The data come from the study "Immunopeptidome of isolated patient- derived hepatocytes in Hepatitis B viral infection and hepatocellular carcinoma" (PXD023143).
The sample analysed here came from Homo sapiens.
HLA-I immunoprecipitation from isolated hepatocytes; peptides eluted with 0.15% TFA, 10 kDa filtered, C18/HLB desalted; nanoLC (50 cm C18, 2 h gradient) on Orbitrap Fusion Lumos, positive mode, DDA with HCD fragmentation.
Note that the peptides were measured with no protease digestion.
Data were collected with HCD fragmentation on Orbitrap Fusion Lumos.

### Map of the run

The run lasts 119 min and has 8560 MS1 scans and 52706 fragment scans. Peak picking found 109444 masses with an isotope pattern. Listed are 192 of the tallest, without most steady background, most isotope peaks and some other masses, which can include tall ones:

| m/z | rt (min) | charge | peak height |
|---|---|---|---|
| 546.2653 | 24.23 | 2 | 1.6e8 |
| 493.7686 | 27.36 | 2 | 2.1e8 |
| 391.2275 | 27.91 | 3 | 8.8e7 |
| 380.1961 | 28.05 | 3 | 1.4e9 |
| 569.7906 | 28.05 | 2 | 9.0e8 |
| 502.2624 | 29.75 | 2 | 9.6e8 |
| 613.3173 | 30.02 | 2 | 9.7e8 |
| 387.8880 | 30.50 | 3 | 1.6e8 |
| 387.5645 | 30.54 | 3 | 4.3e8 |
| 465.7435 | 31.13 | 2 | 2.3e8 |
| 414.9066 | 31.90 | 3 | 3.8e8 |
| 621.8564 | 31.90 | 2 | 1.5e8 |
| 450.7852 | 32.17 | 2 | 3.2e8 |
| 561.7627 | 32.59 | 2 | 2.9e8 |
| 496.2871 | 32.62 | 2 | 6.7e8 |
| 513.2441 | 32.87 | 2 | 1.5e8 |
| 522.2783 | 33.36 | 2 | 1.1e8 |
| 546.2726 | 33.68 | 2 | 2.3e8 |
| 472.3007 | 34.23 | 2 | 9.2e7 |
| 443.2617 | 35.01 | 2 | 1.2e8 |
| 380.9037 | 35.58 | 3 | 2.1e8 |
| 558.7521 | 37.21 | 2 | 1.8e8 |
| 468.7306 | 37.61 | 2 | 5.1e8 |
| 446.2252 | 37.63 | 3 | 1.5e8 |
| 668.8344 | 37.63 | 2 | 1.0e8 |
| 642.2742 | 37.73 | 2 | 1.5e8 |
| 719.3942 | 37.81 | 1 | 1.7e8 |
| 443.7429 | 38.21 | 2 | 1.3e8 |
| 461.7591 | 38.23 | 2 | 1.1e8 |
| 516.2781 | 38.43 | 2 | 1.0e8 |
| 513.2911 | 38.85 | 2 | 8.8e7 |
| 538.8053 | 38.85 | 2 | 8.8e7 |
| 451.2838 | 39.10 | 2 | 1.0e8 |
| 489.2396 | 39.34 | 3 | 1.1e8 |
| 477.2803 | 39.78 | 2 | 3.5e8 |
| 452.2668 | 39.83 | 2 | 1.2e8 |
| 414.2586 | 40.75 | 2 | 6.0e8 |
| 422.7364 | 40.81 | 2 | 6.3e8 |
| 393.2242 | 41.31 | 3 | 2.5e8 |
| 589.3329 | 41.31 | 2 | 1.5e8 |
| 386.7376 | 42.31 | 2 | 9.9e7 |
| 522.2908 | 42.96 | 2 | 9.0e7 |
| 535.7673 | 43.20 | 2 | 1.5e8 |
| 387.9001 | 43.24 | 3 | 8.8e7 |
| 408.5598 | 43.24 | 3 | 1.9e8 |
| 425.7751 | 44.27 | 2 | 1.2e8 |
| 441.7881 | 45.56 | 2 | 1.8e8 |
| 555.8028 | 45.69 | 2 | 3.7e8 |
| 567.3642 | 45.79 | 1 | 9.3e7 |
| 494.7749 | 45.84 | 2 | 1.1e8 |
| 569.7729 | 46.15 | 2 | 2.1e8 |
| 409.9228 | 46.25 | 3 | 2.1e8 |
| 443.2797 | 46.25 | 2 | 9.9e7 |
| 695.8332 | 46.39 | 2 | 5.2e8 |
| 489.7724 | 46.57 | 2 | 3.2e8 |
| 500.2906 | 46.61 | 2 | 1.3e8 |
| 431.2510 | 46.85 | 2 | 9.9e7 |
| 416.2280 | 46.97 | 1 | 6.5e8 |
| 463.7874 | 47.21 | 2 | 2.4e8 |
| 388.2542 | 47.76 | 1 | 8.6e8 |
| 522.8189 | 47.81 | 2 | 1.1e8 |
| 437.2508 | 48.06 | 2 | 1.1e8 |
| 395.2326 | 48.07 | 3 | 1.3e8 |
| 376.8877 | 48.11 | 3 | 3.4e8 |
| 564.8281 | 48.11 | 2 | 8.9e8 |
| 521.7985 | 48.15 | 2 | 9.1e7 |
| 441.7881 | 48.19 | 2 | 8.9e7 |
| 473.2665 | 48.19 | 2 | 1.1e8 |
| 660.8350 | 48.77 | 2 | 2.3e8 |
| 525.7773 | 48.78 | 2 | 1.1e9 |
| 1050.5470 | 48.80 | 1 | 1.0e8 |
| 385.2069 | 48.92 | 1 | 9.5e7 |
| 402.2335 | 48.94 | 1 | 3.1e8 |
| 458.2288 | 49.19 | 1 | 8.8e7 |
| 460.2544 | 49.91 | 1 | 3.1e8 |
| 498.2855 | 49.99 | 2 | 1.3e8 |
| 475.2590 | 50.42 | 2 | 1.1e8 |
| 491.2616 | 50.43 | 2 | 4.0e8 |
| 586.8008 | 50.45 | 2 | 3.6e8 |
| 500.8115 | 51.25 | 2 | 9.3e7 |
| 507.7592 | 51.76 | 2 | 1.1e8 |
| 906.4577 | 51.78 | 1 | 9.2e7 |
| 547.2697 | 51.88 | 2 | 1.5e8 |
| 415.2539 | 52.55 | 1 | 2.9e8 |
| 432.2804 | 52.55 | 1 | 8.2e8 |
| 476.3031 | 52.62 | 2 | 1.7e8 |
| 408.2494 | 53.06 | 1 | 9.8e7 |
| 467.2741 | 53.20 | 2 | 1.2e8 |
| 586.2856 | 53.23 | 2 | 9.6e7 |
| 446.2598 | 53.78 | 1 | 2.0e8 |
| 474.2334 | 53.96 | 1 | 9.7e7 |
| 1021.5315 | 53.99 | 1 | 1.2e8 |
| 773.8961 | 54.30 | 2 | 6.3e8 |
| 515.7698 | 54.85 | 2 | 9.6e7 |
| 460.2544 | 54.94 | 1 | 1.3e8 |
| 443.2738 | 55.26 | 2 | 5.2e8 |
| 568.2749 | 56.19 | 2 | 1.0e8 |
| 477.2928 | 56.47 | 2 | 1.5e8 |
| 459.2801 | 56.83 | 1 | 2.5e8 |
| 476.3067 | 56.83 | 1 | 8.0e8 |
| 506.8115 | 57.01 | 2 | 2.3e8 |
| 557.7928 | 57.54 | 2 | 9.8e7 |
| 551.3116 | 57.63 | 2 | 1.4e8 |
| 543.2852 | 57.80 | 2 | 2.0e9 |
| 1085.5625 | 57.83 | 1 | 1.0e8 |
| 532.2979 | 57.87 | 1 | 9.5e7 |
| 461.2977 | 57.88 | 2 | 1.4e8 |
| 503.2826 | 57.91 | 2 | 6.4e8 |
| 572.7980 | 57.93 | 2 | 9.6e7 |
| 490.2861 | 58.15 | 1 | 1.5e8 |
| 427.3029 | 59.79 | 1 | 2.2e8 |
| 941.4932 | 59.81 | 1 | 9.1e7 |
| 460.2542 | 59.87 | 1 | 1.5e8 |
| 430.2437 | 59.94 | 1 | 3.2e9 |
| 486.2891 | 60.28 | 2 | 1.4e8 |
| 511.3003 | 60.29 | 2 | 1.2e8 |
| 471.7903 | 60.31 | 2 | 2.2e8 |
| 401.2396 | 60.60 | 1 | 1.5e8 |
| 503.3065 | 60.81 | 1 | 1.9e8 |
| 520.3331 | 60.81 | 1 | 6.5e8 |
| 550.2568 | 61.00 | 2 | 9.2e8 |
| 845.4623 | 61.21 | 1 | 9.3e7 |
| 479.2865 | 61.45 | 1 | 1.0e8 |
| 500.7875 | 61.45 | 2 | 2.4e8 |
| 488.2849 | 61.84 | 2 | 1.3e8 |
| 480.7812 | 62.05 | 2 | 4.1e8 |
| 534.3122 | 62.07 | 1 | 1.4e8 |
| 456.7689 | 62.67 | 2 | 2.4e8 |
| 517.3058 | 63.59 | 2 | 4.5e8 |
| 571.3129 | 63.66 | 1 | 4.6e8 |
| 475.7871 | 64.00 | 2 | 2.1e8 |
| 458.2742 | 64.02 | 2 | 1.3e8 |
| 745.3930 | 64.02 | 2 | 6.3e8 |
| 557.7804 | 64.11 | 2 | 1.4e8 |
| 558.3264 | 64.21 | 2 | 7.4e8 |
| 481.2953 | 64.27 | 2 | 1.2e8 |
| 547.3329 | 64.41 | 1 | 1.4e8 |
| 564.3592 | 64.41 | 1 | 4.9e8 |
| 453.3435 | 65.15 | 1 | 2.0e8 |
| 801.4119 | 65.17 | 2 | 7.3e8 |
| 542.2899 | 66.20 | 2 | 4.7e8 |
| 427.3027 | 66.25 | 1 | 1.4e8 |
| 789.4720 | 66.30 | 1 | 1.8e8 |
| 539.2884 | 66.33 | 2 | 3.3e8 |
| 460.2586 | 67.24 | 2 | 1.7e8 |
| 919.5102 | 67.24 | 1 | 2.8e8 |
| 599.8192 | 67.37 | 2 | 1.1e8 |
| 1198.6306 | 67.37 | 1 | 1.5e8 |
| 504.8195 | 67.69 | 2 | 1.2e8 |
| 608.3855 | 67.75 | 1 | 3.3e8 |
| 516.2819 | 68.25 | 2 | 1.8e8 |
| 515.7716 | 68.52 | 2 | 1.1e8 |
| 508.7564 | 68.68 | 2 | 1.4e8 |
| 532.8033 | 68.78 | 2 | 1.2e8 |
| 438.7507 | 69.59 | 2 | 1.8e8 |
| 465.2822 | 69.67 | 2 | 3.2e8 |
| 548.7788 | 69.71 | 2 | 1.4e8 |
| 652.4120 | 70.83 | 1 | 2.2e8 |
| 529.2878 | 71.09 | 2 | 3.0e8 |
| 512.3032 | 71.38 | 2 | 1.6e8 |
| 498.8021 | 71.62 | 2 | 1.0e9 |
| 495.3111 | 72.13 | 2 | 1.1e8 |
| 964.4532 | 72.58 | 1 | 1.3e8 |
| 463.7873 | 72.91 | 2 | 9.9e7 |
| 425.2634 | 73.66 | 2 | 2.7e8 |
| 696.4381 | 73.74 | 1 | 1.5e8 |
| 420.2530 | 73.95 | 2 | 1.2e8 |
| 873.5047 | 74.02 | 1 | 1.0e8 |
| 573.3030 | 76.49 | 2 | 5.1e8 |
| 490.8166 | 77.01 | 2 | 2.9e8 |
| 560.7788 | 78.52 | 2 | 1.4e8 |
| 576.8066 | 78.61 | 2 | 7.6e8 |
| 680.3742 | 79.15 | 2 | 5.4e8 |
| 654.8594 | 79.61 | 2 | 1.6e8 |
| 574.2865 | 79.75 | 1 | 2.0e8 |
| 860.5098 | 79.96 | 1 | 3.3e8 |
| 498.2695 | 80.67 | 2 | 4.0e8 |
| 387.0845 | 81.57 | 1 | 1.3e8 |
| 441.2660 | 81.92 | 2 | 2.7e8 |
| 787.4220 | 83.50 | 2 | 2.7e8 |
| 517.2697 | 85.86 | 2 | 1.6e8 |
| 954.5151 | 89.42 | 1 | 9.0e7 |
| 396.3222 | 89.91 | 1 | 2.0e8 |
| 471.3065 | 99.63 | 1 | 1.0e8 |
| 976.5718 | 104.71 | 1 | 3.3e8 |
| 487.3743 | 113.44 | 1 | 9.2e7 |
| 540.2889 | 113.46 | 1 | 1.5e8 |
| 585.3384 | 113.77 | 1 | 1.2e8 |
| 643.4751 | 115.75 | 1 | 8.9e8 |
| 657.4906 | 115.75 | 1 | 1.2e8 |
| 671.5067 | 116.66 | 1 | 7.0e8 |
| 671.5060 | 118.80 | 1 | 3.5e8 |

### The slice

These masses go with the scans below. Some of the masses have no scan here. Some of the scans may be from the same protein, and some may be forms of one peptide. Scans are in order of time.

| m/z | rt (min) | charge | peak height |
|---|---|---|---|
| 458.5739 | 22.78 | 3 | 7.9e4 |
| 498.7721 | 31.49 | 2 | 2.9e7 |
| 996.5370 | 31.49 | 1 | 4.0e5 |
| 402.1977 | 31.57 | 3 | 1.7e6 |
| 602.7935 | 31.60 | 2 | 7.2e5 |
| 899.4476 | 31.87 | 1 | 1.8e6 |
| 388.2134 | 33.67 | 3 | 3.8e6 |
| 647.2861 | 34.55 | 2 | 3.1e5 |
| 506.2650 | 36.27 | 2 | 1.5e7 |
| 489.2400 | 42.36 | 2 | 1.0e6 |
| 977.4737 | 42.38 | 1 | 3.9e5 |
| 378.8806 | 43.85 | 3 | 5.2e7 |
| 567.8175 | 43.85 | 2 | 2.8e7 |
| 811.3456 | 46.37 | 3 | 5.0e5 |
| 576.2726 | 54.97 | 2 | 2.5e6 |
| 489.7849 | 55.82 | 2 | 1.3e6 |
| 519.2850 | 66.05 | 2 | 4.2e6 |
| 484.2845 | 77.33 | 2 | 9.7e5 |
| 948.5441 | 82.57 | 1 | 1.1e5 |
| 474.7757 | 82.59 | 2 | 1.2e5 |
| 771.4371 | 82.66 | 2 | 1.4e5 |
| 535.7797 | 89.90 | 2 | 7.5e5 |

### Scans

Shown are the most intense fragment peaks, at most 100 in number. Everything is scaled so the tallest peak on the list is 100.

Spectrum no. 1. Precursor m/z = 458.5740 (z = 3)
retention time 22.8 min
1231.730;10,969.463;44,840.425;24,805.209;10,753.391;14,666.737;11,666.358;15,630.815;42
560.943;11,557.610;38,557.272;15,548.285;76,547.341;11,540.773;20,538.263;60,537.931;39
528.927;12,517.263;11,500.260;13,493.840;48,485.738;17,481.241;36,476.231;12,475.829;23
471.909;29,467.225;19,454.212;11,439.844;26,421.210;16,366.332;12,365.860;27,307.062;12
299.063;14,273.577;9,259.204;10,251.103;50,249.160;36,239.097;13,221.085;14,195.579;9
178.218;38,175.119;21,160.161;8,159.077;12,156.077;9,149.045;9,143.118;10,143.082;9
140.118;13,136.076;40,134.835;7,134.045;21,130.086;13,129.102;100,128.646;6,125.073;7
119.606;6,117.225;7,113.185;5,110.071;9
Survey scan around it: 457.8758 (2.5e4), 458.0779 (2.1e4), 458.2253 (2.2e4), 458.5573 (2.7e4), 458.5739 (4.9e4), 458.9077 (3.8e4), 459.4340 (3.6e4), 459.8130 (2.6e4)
Best hit: LYKESSKAYER (prob. 0.99)
Source protein: Superkiller complex protein 3 (SKIC3, Q6PGP7)
Peak labels:
136.076,imm. Y
175.119,y1
249.160,a2
421.210,int(YKE)
467.225,y3
476.231,y8-H2O++
517.263,b4-NH3
538.263,y4
540.773,y9-NH3++
630.815,y10++
666.358,y5
753.391,y6
840.425,y7
969.463,y8

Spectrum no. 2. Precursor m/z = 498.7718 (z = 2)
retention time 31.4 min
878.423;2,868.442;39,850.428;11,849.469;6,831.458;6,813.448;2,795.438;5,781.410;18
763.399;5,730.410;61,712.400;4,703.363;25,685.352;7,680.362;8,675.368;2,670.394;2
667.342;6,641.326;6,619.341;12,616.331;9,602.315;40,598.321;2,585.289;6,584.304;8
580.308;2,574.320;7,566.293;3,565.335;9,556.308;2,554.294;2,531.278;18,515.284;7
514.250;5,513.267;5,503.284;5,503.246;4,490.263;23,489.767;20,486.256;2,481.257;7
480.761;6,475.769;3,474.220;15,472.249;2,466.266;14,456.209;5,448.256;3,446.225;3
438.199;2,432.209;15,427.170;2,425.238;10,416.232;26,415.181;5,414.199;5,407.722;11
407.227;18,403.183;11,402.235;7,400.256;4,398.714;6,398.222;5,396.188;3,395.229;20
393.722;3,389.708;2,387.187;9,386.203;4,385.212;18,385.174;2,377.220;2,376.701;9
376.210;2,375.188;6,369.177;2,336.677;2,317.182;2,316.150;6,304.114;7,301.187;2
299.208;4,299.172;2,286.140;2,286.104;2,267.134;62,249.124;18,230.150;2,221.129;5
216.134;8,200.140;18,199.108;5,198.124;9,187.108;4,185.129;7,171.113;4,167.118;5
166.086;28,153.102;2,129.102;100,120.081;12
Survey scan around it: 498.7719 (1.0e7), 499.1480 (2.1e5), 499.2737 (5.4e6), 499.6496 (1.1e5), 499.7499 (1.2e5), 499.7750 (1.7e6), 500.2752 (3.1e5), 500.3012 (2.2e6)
Best hit: KSTDVAKTF (prob. 0.99)
Source protein: Plastin-2 (LCP1, P13796)
Peak labels:
120.081,imm. F
166.086,y1
171.113,int(VA)
198.124,b2-H2O
199.108,b2-NH3
200.140,int(AK)
216.134,b2
230.150,int(KT)
249.124,y2-H2O
267.134,y2
286.104,int(STD-H2O)
286.140,int(DVA)
299.172,b3-H2O
299.208,int(VAK)
301.187,int(AKT)
304.114,int(STD)
316.150,int(TDV)
317.182,b3
377.220,y3-H2O
387.187,int(TDVA)
395.229,y3
400.256,int(VAKT)
403.183,int(STDV)
407.227,b8-H2O++
407.722,b8-NH3++
414.199,b4-H2O
415.181,b4-NH3
416.232,b8++
432.209,b4
448.256,y4-H2O
466.266,y4
489.767,prec-H2O++
490.263,prec-NH3++
503.284,a5
513.267,b5-H2O
514.250,b5-NH3
531.278,b5
565.335,y5
574.320,a6
584.304,b6-H2O
585.289,b6-NH3
602.315,b6
680.362,y6
712.400,b7-H2O
730.410,b7
763.399,y7-H2O
781.410,y7
813.448,b8-H2O
831.458,b8
850.428,y8-H2O
868.442,y8

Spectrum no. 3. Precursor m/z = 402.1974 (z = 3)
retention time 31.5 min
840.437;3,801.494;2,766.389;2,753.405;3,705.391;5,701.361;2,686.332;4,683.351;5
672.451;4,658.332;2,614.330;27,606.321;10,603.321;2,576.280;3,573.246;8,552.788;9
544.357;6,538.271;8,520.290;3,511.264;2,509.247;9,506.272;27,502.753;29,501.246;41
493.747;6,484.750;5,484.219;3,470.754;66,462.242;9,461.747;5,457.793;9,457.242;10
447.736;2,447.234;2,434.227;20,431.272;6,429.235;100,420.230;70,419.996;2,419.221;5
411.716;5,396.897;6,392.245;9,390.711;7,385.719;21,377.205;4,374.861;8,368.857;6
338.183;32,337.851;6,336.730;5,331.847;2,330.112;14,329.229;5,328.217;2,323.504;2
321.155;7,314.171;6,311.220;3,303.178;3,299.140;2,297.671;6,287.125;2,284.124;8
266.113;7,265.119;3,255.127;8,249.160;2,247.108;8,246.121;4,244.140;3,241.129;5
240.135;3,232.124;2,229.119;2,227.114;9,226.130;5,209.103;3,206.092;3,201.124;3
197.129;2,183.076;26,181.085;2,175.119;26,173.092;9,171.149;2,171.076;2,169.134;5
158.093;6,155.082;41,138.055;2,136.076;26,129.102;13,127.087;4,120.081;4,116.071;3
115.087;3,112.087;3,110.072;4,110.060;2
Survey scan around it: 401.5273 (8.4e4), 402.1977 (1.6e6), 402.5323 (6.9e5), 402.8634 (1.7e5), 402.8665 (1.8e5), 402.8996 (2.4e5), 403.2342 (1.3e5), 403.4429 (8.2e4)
Best hit: EAM[Oxidation]SRIYYR (prob. 0.99)
Source protein: Ras-related protein Rab-24 (RAB24, Q969Q5)
Peak labels:
112.087,imm. R-NH3
136.076,imm. Y
158.093,y1-NH3
173.092,a2
175.119,y1
183.076,b2-H2O
226.130,int(SR-H2O)
244.140,int(SR)
284.124,b3-CH4SO
287.125,b5-H2O++
321.155,y2-NH3
330.112,b3-H2O
338.183,y2
377.205,y5-NH3++
385.719,y5++
420.230,y6-H2O++
429.235,y6++
470.754,y7-CH4SO++
484.219,y3-NH3
493.747,y7-H2O++
501.246,y3
502.753,y7++
506.272,y8-CH4SO++
520.290,int(SRIY)
538.271,y8++
573.246,b5-H2O
614.330,y4
686.332,b6-H2O
753.405,y5-NH3
840.437,y6-NH3

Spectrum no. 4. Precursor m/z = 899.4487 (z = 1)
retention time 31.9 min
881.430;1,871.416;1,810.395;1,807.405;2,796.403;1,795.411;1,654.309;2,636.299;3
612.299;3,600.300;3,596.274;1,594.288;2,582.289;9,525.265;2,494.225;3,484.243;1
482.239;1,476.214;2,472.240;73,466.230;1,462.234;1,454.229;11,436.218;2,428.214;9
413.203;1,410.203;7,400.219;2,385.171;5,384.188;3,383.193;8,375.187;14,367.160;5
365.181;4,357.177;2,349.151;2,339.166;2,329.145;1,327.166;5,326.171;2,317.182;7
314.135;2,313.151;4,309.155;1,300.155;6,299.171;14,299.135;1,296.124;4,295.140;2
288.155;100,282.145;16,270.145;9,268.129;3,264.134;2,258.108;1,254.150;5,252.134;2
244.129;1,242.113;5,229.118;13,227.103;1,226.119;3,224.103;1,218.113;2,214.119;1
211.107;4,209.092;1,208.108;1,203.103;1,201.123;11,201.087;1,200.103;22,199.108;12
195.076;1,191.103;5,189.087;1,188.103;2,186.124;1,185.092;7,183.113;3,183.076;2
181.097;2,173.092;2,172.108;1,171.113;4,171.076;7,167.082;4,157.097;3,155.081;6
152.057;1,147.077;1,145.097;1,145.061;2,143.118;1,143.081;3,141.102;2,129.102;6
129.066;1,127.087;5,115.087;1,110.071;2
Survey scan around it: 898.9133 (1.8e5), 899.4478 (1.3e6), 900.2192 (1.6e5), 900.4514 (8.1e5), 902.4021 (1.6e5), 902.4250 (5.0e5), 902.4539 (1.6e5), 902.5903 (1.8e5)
Best hit: EVAQPSPTA (prob. 0.99)
Source protein: MICAL-like protein 1 (MICALL1, Q8N3F8)
Peak labels:
143.118,int(VA-CO)
157.097,int(PS-CO)
167.082,int(PS-H2O)
171.113,int(VA)
172.108,int(AQ-CO)
173.092,y2-H2O
181.097,int(PT-H2O)
185.092,int(PS)
191.103,y2
199.108,int(PT)
200.103,int(AQ)
201.123,a2
226.119,int(QP)
229.118,b2
264.134,int(PSP-H2O)
270.145,y3-H2O
282.145,int(PSP)
288.155,y3
295.140,int(QPS-H2O)
299.171,int(VAQ)
300.155,b3
313.151,int(QPS)
357.177,y4-H2O
375.187,y4
383.193,int(PSPT)
384.188,int(AQPS)
400.219,a4
410.203,b4-H2O
428.214,b4
454.229,y5-H2O
472.240,y5
525.265,b5
582.289,y6-H2O
594.288,b6-H2O
600.300,y6
612.299,b6
654.309,y7-NH3
810.395,b8
881.430,prec-H2O

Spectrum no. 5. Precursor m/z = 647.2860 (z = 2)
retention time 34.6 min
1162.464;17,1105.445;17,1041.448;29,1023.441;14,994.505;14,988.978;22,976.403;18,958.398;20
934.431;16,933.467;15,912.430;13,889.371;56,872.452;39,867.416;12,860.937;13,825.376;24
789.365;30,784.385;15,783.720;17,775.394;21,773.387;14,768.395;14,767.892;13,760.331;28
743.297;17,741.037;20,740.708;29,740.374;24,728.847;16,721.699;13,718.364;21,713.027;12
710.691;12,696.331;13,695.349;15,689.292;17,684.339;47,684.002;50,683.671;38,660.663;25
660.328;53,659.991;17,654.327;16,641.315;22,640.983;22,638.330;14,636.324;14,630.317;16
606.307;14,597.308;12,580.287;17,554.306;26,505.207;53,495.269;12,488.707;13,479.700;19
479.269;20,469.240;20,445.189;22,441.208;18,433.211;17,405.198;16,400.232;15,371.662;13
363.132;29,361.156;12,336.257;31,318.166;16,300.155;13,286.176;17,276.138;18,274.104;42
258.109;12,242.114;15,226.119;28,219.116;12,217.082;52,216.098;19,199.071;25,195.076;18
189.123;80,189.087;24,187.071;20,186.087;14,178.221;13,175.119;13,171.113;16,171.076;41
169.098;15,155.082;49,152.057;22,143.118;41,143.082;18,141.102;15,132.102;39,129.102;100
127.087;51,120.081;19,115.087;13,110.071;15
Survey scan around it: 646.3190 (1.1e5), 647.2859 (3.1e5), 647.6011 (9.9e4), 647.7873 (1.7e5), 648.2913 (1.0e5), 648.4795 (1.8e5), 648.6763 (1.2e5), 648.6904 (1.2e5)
Best hit: M[Oxidation]KNDPSAESEGL (prob. 0.99)
Source protein: Corrinoid adenosyltransferase MMAB (MMAB, Q96EY8)
Peak labels:
132.102,y1
171.113,y2-H2O
189.123,y2
274.104,int(SEG)
276.138,b2
300.155,y3-H2O
318.166,y3
371.662,b7-H2O++
405.198,y4
441.208,b4-CH4SO
445.189,b8++
479.700,b9-H2O++
488.707,b9++
505.207,b4
689.292,b6
696.331,b7-CH4SO
743.297,b7-NH3
760.331,b7
789.365,y8
825.376,b8-CH4SO
889.371,b8
958.398,b9-H2O
976.403,b9
1041.448,b10-CH4SO
1105.445,b10
1162.464,b11

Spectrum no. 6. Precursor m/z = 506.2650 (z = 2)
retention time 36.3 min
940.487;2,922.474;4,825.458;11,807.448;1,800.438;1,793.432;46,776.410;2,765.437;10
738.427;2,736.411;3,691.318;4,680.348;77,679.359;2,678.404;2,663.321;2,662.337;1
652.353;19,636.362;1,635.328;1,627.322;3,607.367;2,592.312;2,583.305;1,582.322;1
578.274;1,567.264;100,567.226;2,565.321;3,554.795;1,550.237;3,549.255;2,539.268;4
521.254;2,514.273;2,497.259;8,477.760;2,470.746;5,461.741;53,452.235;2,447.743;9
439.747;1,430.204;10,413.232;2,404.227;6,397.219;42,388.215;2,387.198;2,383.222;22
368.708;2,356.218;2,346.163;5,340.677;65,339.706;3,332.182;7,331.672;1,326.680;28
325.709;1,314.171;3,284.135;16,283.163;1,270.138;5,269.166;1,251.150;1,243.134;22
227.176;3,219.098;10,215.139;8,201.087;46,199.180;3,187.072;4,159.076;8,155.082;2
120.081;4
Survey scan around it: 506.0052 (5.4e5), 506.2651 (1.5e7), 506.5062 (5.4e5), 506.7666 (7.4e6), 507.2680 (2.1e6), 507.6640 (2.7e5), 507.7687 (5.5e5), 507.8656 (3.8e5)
Best hit: DASRHILEA (prob. 0.99)
Source protein: FGFR1 oncogene partner 2 (FGFR1OP2, Q9NVK5)
Peak labels:
159.076,a2
187.072,b2
199.180,int(IL-CO)
201.087,y2-H2O
215.139,int(LE-CO)
219.098,y2
227.176,int(IL)
243.134,int(LE)
251.150,int(HI)
284.135,b5++
314.171,y3-H2O
331.672,b6-H2O++
332.182,y3
340.677,b6++
356.218,int(ILE)
388.215,b7-H2O++
397.219,b7++
404.227,y7-H2O++
413.232,y7++
430.204,b4
439.747,y8-H2O++
452.235,int(ASRH)
461.741,b8++
497.259,prec-H2O++
539.268,a5
549.255,b5-H2O
550.237,b5-NH3
567.264,b5
582.322,y5
652.353,a6
662.337,b6-H2O
663.321,b6-NH3
680.348,b6
738.427,y6
765.437,a7
776.410,b7-NH3
793.432,b7
807.448,y7-H2O
825.458,y7
922.474,b8

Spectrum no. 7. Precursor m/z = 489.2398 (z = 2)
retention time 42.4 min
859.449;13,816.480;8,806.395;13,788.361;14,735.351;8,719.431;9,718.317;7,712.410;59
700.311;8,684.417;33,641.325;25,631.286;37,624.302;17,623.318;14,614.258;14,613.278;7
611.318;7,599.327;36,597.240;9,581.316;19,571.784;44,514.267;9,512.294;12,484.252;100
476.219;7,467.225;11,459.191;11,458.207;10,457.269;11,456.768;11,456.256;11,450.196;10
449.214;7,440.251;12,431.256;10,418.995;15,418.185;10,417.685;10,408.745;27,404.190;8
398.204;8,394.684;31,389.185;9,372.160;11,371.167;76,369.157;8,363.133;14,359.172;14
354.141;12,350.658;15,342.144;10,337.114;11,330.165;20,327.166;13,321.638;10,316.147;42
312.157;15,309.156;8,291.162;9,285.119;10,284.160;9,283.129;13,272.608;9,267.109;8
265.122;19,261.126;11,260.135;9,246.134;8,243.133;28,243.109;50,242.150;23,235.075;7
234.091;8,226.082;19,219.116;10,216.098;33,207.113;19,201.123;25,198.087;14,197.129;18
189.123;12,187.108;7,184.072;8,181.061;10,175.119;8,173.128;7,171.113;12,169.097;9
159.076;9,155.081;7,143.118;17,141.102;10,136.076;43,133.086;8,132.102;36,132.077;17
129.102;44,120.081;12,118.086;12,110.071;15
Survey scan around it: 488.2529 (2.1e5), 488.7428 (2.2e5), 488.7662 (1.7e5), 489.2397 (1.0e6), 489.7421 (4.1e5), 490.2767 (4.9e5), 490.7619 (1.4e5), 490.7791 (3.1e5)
Best hit: NQQIM[Oxidation]SQI (prob. 0.98)
Source protein: Dual E2 ubiquitin-conjugating enzyme/E3 ubiquitin-protein ligase BIRC6 (BIRC6, Q9NR09)
Peak labels:
132.102,y1
226.082,b2-NH3
242.150,y2-H2O
243.109,b2
243.133,y2-NH3
330.165,y3-NH3
354.141,b3-NH3
363.133,int(M[Oxidation]SQ)
371.167,b3
389.185,int(QIM[Oxidation])
456.256,a4
467.225,b4-NH3
476.219,y4-H2O
484.252,b4
613.278,b5-H2O
614.258,b5-NH3
631.286,b5
700.311,b6-H2O
718.317,b6

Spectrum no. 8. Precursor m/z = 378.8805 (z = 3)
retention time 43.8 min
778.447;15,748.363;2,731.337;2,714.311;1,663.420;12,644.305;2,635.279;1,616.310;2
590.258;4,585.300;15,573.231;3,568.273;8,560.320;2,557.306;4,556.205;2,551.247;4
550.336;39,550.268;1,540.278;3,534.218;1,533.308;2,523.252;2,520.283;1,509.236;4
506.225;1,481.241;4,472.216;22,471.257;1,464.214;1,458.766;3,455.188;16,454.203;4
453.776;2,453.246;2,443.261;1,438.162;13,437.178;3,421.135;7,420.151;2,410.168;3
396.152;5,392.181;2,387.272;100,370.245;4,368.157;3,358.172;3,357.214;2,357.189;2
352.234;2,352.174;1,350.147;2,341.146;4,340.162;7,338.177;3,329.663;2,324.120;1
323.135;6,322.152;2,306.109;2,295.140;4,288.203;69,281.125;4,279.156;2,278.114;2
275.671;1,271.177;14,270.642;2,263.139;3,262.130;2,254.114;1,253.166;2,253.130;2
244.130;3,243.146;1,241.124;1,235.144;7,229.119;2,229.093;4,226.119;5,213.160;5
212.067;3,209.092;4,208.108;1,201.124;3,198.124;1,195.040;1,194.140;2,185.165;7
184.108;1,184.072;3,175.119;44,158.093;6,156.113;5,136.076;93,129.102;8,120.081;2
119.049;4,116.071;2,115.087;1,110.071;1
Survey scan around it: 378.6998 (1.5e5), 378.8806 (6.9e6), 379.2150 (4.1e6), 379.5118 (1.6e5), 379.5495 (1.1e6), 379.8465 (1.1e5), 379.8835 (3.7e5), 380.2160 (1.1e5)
Best hit: NNKDLYVLR (prob. 0.99)
Source protein: Proteasome inhibitor PI31 subunit (PSMF1, Q92530)
Peak labels:
136.076,imm. Y
158.093,y1-NH3
175.119,y1
185.165,int(VL-CO)
194.140,y3++
201.124,int(DL-CO)
212.067,b2-NH3
213.160,int(VL)
229.093,b2
229.119,int(DL)
235.144,int(YV-CO)
243.146,int(NK)
244.130,int(KD)
263.139,int(YV)
271.177,y2-NH3
275.671,y4++
288.203,y2
340.162,b3-NH3
357.189,b3
357.214,int(KDL)
358.172,int(NKD)
370.245,y3-NH3
387.272,y3
392.181,int(DLY)
453.776,y7++
454.203,b4-H2O
455.188,b4-NH3
471.257,int(NKDL)
472.216,b4
533.308,y4-NH3
550.336,y4
557.306,a5
568.273,b5-NH3
585.300,b5
663.420,y5
731.337,b6-NH3
748.363,b6
778.447,y6

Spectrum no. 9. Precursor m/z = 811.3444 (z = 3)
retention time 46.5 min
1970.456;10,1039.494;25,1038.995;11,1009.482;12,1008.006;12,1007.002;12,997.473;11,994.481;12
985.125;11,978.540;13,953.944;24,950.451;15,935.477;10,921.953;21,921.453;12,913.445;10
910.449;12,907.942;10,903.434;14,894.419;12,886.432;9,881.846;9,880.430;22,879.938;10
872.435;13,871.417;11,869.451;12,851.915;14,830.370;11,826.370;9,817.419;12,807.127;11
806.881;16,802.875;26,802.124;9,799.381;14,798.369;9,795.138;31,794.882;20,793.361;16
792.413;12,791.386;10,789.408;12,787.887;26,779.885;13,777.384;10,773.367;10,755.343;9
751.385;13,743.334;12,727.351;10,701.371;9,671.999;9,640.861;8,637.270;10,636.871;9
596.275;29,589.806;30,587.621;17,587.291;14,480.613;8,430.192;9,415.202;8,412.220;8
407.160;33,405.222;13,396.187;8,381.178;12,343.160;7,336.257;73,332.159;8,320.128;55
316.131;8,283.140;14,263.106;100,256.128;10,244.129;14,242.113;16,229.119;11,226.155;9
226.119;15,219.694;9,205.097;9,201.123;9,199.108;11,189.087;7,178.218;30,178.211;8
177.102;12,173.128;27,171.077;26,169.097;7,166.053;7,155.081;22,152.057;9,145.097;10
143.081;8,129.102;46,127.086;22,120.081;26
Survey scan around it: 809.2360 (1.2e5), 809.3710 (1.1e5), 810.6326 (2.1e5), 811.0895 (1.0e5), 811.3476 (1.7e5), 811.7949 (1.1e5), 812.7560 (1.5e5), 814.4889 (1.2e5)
Best hit: unassigned

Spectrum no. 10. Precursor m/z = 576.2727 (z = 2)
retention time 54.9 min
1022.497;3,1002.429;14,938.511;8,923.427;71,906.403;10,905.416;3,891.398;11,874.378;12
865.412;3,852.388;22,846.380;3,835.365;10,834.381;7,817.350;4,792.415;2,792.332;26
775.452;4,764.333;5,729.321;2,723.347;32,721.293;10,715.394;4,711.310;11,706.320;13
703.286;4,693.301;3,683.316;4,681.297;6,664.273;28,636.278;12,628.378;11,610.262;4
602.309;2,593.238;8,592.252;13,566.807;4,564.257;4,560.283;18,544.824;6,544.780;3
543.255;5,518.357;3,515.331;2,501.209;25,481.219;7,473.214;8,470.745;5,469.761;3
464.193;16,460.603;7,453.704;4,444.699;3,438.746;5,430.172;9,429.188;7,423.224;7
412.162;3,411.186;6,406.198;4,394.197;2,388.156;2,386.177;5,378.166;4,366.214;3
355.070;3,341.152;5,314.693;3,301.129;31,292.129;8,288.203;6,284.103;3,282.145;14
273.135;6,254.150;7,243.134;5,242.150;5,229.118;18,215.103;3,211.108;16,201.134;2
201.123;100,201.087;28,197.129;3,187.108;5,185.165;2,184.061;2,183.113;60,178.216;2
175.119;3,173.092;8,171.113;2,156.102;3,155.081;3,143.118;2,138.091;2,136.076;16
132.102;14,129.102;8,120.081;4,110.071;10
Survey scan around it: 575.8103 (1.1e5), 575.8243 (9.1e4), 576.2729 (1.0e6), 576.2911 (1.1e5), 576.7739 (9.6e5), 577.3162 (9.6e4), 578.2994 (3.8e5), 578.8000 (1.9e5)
Best hit: EVAEYHYQL (prob. 0.99)
Source protein: Superkiller complex protein 3 (SKIC3, Q6PGP7)
Peak labels:
110.071,imm. H
132.102,y1
136.076,imm. Y
143.118,int(VA-CO)
171.113,int(VA)
173.092,int(AE-CO)
201.087,int(AE)
201.123,a2
211.108,b2-H2O
229.118,b2
242.150,y2-H2O
243.134,y2-NH3
273.135,int(YH-CO)
282.145,b3-H2O
292.129,int(YQ)
301.129,int(YH)
406.198,y3-NH3
411.186,b4-H2O
412.162,int(EYH-H2O)
423.224,y3
429.188,int(HYQ)
430.172,int(EYH)
453.704,y7-NH3++
464.193,int(YHY)
501.209,int(AEYH)
543.255,y4-NH3
560.283,y4
592.252,int(YHYQ)
593.238,int(EYHY)
706.320,y5-NH3
711.310,b6-H2O
723.347,y5
729.321,b6
834.381,y6-H2O
835.365,y6-NH3
852.388,y6
874.378,b7-H2O
905.416,y7-H2O
906.403,y7-NH3
923.427,y7
1002.429,b8-H2O
1022.497,y8

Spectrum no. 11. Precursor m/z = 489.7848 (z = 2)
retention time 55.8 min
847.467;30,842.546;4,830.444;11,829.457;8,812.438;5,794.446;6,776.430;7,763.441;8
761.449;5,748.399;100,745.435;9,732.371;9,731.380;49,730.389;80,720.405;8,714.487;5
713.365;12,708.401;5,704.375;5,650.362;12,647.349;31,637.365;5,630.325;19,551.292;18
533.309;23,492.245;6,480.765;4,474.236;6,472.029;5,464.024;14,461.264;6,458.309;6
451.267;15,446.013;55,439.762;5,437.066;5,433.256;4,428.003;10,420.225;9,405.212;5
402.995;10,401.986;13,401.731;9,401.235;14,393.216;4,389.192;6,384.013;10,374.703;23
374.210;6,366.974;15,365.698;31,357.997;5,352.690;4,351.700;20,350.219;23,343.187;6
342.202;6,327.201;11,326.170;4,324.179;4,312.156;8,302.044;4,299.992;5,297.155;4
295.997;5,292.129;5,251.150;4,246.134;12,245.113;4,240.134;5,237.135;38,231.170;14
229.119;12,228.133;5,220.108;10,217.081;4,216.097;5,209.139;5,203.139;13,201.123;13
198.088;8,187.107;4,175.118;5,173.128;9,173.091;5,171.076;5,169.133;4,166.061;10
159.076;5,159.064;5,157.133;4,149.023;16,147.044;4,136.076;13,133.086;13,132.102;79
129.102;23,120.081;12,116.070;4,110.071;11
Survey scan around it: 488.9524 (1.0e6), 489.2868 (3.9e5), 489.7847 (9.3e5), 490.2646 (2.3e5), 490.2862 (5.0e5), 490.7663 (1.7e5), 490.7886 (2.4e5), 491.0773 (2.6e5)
Best hit: KQYLNTVI (prob. 0.98)
Source protein: Fasciculation and elongation protein zeta-1 (FEZ1, Q99689)
Peak labels:
132.102,y1
136.076,imm. Y
173.128,int(TV-CO)
198.088,int(NT-H2O)
201.123,int(TV)
216.097,int(NT)
228.133,int(LN)
231.170,y2
240.134,b2-NH3
292.129,int(QY)
324.179,b5++
365.698,b6-H2O++
374.703,b6++
405.212,int(QYL)
420.225,b3
492.245,int(YLNT)
533.309,b4
630.325,b5-NH3
647.349,b5
720.405,a6
730.389,b6-H2O
748.399,b6
829.457,b7-H2O
830.444,b7-NH3
847.467,b7

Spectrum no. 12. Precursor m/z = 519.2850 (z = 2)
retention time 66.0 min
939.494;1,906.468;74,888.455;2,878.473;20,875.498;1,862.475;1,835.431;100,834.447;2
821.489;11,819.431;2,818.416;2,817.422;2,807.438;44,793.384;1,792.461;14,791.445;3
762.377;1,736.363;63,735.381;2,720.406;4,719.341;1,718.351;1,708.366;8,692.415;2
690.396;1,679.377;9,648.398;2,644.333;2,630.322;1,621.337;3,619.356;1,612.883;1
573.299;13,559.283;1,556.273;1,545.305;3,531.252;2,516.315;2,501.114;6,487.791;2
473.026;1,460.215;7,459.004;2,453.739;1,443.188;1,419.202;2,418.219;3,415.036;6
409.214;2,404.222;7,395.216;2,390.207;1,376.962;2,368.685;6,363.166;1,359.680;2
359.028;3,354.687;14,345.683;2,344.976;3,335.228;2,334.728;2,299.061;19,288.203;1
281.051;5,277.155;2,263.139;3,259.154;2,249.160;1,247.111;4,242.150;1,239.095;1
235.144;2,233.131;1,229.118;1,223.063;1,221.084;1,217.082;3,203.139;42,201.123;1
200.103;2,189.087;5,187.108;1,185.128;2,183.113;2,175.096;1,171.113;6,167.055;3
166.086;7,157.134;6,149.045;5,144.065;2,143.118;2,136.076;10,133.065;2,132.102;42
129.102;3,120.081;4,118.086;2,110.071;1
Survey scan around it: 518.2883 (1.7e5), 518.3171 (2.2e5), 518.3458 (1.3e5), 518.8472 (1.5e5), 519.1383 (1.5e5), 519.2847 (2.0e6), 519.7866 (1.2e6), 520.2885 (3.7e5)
Best hit: DTSRIYVAL (prob. 0.99)
Source protein: Protein UXT (UXT, Q9UBK9)
Peak labels:
132.102,y1
136.076,imm. Y
143.118,int(VA-CO)
171.113,int(VA)
185.128,y2-H2O
189.087,a2
203.139,y2
217.082,b2
235.144,int(YV-CO)
249.160,int(IY-CO)
263.139,int(YV)
277.155,int(IY)
359.680,b6-H2O++
368.685,b6++
409.214,b7-H2O++
418.219,b7++
443.188,b4-NH3
453.739,b8++
460.215,b4
545.305,a5
556.273,b5-NH3
573.299,b5
708.366,a6
718.351,b6-H2O
719.341,b6-NH3
736.363,b6
807.438,a7
817.422,b7-H2O
821.489,y7
835.431,b7
878.473,a8
888.455,b8-H2O
906.468,b8

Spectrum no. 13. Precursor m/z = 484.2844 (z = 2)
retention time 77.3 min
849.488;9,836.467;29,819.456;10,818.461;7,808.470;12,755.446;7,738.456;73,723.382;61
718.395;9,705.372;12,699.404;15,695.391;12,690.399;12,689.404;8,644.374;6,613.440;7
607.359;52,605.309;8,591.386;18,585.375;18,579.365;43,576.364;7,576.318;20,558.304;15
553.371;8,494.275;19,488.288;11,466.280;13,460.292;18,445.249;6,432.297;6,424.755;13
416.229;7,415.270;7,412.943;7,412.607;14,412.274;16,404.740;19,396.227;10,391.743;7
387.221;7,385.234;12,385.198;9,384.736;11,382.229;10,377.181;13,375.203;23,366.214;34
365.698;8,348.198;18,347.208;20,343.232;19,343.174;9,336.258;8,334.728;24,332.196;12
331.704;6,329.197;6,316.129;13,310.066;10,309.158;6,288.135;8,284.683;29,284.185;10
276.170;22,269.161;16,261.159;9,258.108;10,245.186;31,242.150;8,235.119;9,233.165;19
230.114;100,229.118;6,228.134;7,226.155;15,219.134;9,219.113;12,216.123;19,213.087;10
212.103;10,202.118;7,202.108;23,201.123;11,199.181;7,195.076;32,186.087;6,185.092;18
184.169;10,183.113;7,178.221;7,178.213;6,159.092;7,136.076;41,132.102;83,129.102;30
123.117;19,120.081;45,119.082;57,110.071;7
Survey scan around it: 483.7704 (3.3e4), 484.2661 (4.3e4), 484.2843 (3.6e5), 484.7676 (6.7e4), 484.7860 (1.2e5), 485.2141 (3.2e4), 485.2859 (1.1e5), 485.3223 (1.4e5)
Best hit: TQFKAFLI (prob. 0.99)
Source protein: Endoplasmic reticulum aminopeptidase 1 (ERAP1, Q9NZ08)
Peak labels:
120.081,imm. F
132.102,y1
202.118,a2
212.103,b2-H2O
213.087,b2-NH3
230.114,b2
245.186,y2
332.196,int(AFL)
347.208,int(FKA)
377.181,b3
460.292,int(KAFL)
494.275,int(FKAF)
558.304,b5-H2O
576.318,b5
591.386,y5
695.391,a6
705.372,b6-H2O
723.382,b6
738.456,y6
808.470,a7
818.461,b7-H2O
836.467,b7
849.488,y7-NH3

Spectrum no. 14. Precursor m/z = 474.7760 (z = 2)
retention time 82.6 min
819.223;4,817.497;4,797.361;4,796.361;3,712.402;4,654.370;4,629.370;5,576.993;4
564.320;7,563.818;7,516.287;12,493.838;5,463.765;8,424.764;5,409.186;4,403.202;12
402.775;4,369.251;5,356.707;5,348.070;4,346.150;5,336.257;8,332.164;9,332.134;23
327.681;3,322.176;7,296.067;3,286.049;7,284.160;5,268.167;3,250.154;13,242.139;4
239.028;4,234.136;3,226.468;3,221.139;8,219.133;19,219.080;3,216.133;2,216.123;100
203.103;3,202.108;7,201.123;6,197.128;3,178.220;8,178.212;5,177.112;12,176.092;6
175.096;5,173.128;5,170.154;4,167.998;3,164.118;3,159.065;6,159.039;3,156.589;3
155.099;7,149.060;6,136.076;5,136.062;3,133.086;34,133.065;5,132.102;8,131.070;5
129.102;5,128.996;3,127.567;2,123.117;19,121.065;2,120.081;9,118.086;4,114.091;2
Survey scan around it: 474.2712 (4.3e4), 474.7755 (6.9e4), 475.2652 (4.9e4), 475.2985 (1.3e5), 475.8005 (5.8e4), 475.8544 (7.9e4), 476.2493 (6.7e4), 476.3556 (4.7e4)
Best hit: M[Oxidation]ALAILTTV (prob. 0.90)
Source protein: Superkiller complex protein 3 (SKIC3, Q6PGP7)
Peak labels:
118.086,y1
201.123,y2-H2O
219.080,b2
219.133,y2
268.167,b3-CH4SO
332.164,b3
403.202,b4
516.287,b5
629.370,b6
712.402,b7-H2O

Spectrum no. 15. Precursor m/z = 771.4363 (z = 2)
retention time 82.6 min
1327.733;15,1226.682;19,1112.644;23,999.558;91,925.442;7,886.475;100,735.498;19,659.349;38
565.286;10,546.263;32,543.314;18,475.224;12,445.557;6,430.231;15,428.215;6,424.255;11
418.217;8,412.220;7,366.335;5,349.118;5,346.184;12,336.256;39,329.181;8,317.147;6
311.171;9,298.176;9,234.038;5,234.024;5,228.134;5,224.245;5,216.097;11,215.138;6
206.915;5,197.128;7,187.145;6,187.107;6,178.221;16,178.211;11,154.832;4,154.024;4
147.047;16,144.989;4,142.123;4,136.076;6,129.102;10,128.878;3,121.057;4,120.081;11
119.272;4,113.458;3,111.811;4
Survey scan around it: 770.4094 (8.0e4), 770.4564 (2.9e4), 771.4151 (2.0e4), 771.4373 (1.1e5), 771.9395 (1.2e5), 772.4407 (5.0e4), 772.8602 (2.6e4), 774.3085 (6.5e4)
Best hit: unassigned

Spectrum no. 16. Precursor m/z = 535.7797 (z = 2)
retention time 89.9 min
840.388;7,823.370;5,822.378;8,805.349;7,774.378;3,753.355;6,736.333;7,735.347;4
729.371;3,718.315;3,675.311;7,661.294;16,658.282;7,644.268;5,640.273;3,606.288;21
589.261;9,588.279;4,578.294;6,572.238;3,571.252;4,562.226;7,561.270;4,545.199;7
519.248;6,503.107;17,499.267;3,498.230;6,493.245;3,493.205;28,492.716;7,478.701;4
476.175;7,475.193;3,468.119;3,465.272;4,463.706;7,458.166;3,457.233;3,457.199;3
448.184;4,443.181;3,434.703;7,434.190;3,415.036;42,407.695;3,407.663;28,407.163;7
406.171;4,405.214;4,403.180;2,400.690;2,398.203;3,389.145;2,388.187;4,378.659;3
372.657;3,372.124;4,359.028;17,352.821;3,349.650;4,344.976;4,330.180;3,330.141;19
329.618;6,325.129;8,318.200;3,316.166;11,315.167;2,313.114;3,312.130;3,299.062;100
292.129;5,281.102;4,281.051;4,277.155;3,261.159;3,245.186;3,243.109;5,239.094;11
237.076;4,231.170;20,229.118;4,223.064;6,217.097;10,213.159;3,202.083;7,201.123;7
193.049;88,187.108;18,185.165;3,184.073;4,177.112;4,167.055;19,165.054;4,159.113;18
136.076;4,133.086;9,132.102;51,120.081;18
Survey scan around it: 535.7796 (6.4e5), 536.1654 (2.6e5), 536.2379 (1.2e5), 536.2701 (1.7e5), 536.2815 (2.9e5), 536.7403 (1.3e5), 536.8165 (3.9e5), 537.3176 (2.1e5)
Best hit: SNQYLFSVI (prob. 0.99)
Source protein: NudC domain-containing protein 1 (NUDCD1, Q96RS6)
Peak labels:
120.081,imm. F
132.102,y1
136.076,imm. Y
184.073,b2-H2O
202.083,b2
213.159,y2-H2O
231.170,y2
312.130,b3-H2O
313.114,b3-NH3
318.200,y3
330.141,b3
405.214,int(QYL)
406.171,int(NQY)
465.272,y4
475.193,b4-H2O
476.175,b4-NH3
493.205,b4
578.294,a5
588.279,b5-H2O
589.261,b5-NH3
606.288,b5
735.347,b6-H2O
736.333,b6-NH3
753.355,b6
822.378,b7-H2O
823.370,b7-NH3
840.388,b7

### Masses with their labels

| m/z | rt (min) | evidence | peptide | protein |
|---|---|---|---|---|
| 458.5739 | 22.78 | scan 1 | LYKESSKAYER | SKIC3 |
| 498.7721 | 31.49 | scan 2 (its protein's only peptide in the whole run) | KSTDVAKTF | LCP1 (rests on one peptide) |
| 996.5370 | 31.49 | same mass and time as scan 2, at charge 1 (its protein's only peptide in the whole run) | KSTDVAKTF | LCP1 (rests on one peptide) |
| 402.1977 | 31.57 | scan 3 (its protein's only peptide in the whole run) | EAM[Oxidation]SRIYYR | RAB24 (rests on one peptide) |
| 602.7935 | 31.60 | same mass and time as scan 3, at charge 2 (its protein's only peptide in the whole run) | EAM[Oxidation]SRIYYR | RAB24 (rests on one peptide) |
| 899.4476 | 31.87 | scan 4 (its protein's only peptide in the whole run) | EVAQPSPTA | MICALL1 (rests on one peptide) |
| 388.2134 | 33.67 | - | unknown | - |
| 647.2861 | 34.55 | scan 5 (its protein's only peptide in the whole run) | M[Oxidation]KNDPSAESEGL | MMAB (rests on one peptide) |
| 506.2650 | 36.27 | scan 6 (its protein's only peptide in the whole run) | DASRHILEA | FGFR1OP2 (rests on one peptide) |
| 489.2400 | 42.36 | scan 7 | NQQIM[Oxidation]SQI | BIRC6 |
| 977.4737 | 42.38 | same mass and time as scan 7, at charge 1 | NQQIM[Oxidation]SQI | BIRC6 |
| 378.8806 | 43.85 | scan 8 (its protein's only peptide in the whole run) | NNKDLYVLR | PSMF1 (rests on one peptide) |
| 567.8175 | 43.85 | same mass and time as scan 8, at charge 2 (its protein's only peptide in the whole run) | NNKDLYVLR | PSMF1 (rests on one peptide) |
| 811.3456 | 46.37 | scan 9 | unknown | - |
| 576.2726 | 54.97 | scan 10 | EVAEYHYQL | SKIC3 |
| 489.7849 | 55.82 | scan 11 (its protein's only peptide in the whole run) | KQYLNTVI | FEZ1 (rests on one peptide) |
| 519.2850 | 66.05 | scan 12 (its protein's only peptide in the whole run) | DTSRIYVAL | UXT (rests on one peptide) |
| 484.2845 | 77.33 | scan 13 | TQFKAFLI | ERAP1 |
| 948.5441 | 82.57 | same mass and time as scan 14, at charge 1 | M[Oxidation]ALAILTTV | SKIC3 |
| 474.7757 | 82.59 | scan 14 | M[Oxidation]ALAILTTV | SKIC3 |
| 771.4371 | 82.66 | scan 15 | unknown | - |
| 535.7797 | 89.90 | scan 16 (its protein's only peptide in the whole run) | SNQYLFSVI | NUDCD1 (rests on one peptide) |

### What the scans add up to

- Scans 1, 10 and 14: 3 peptides of Superkiller complex protein 3 (SKIC3, Q6PGP7). These scans cover residues 452-460, 546-554 and 1066-1076 of its 1564 residues.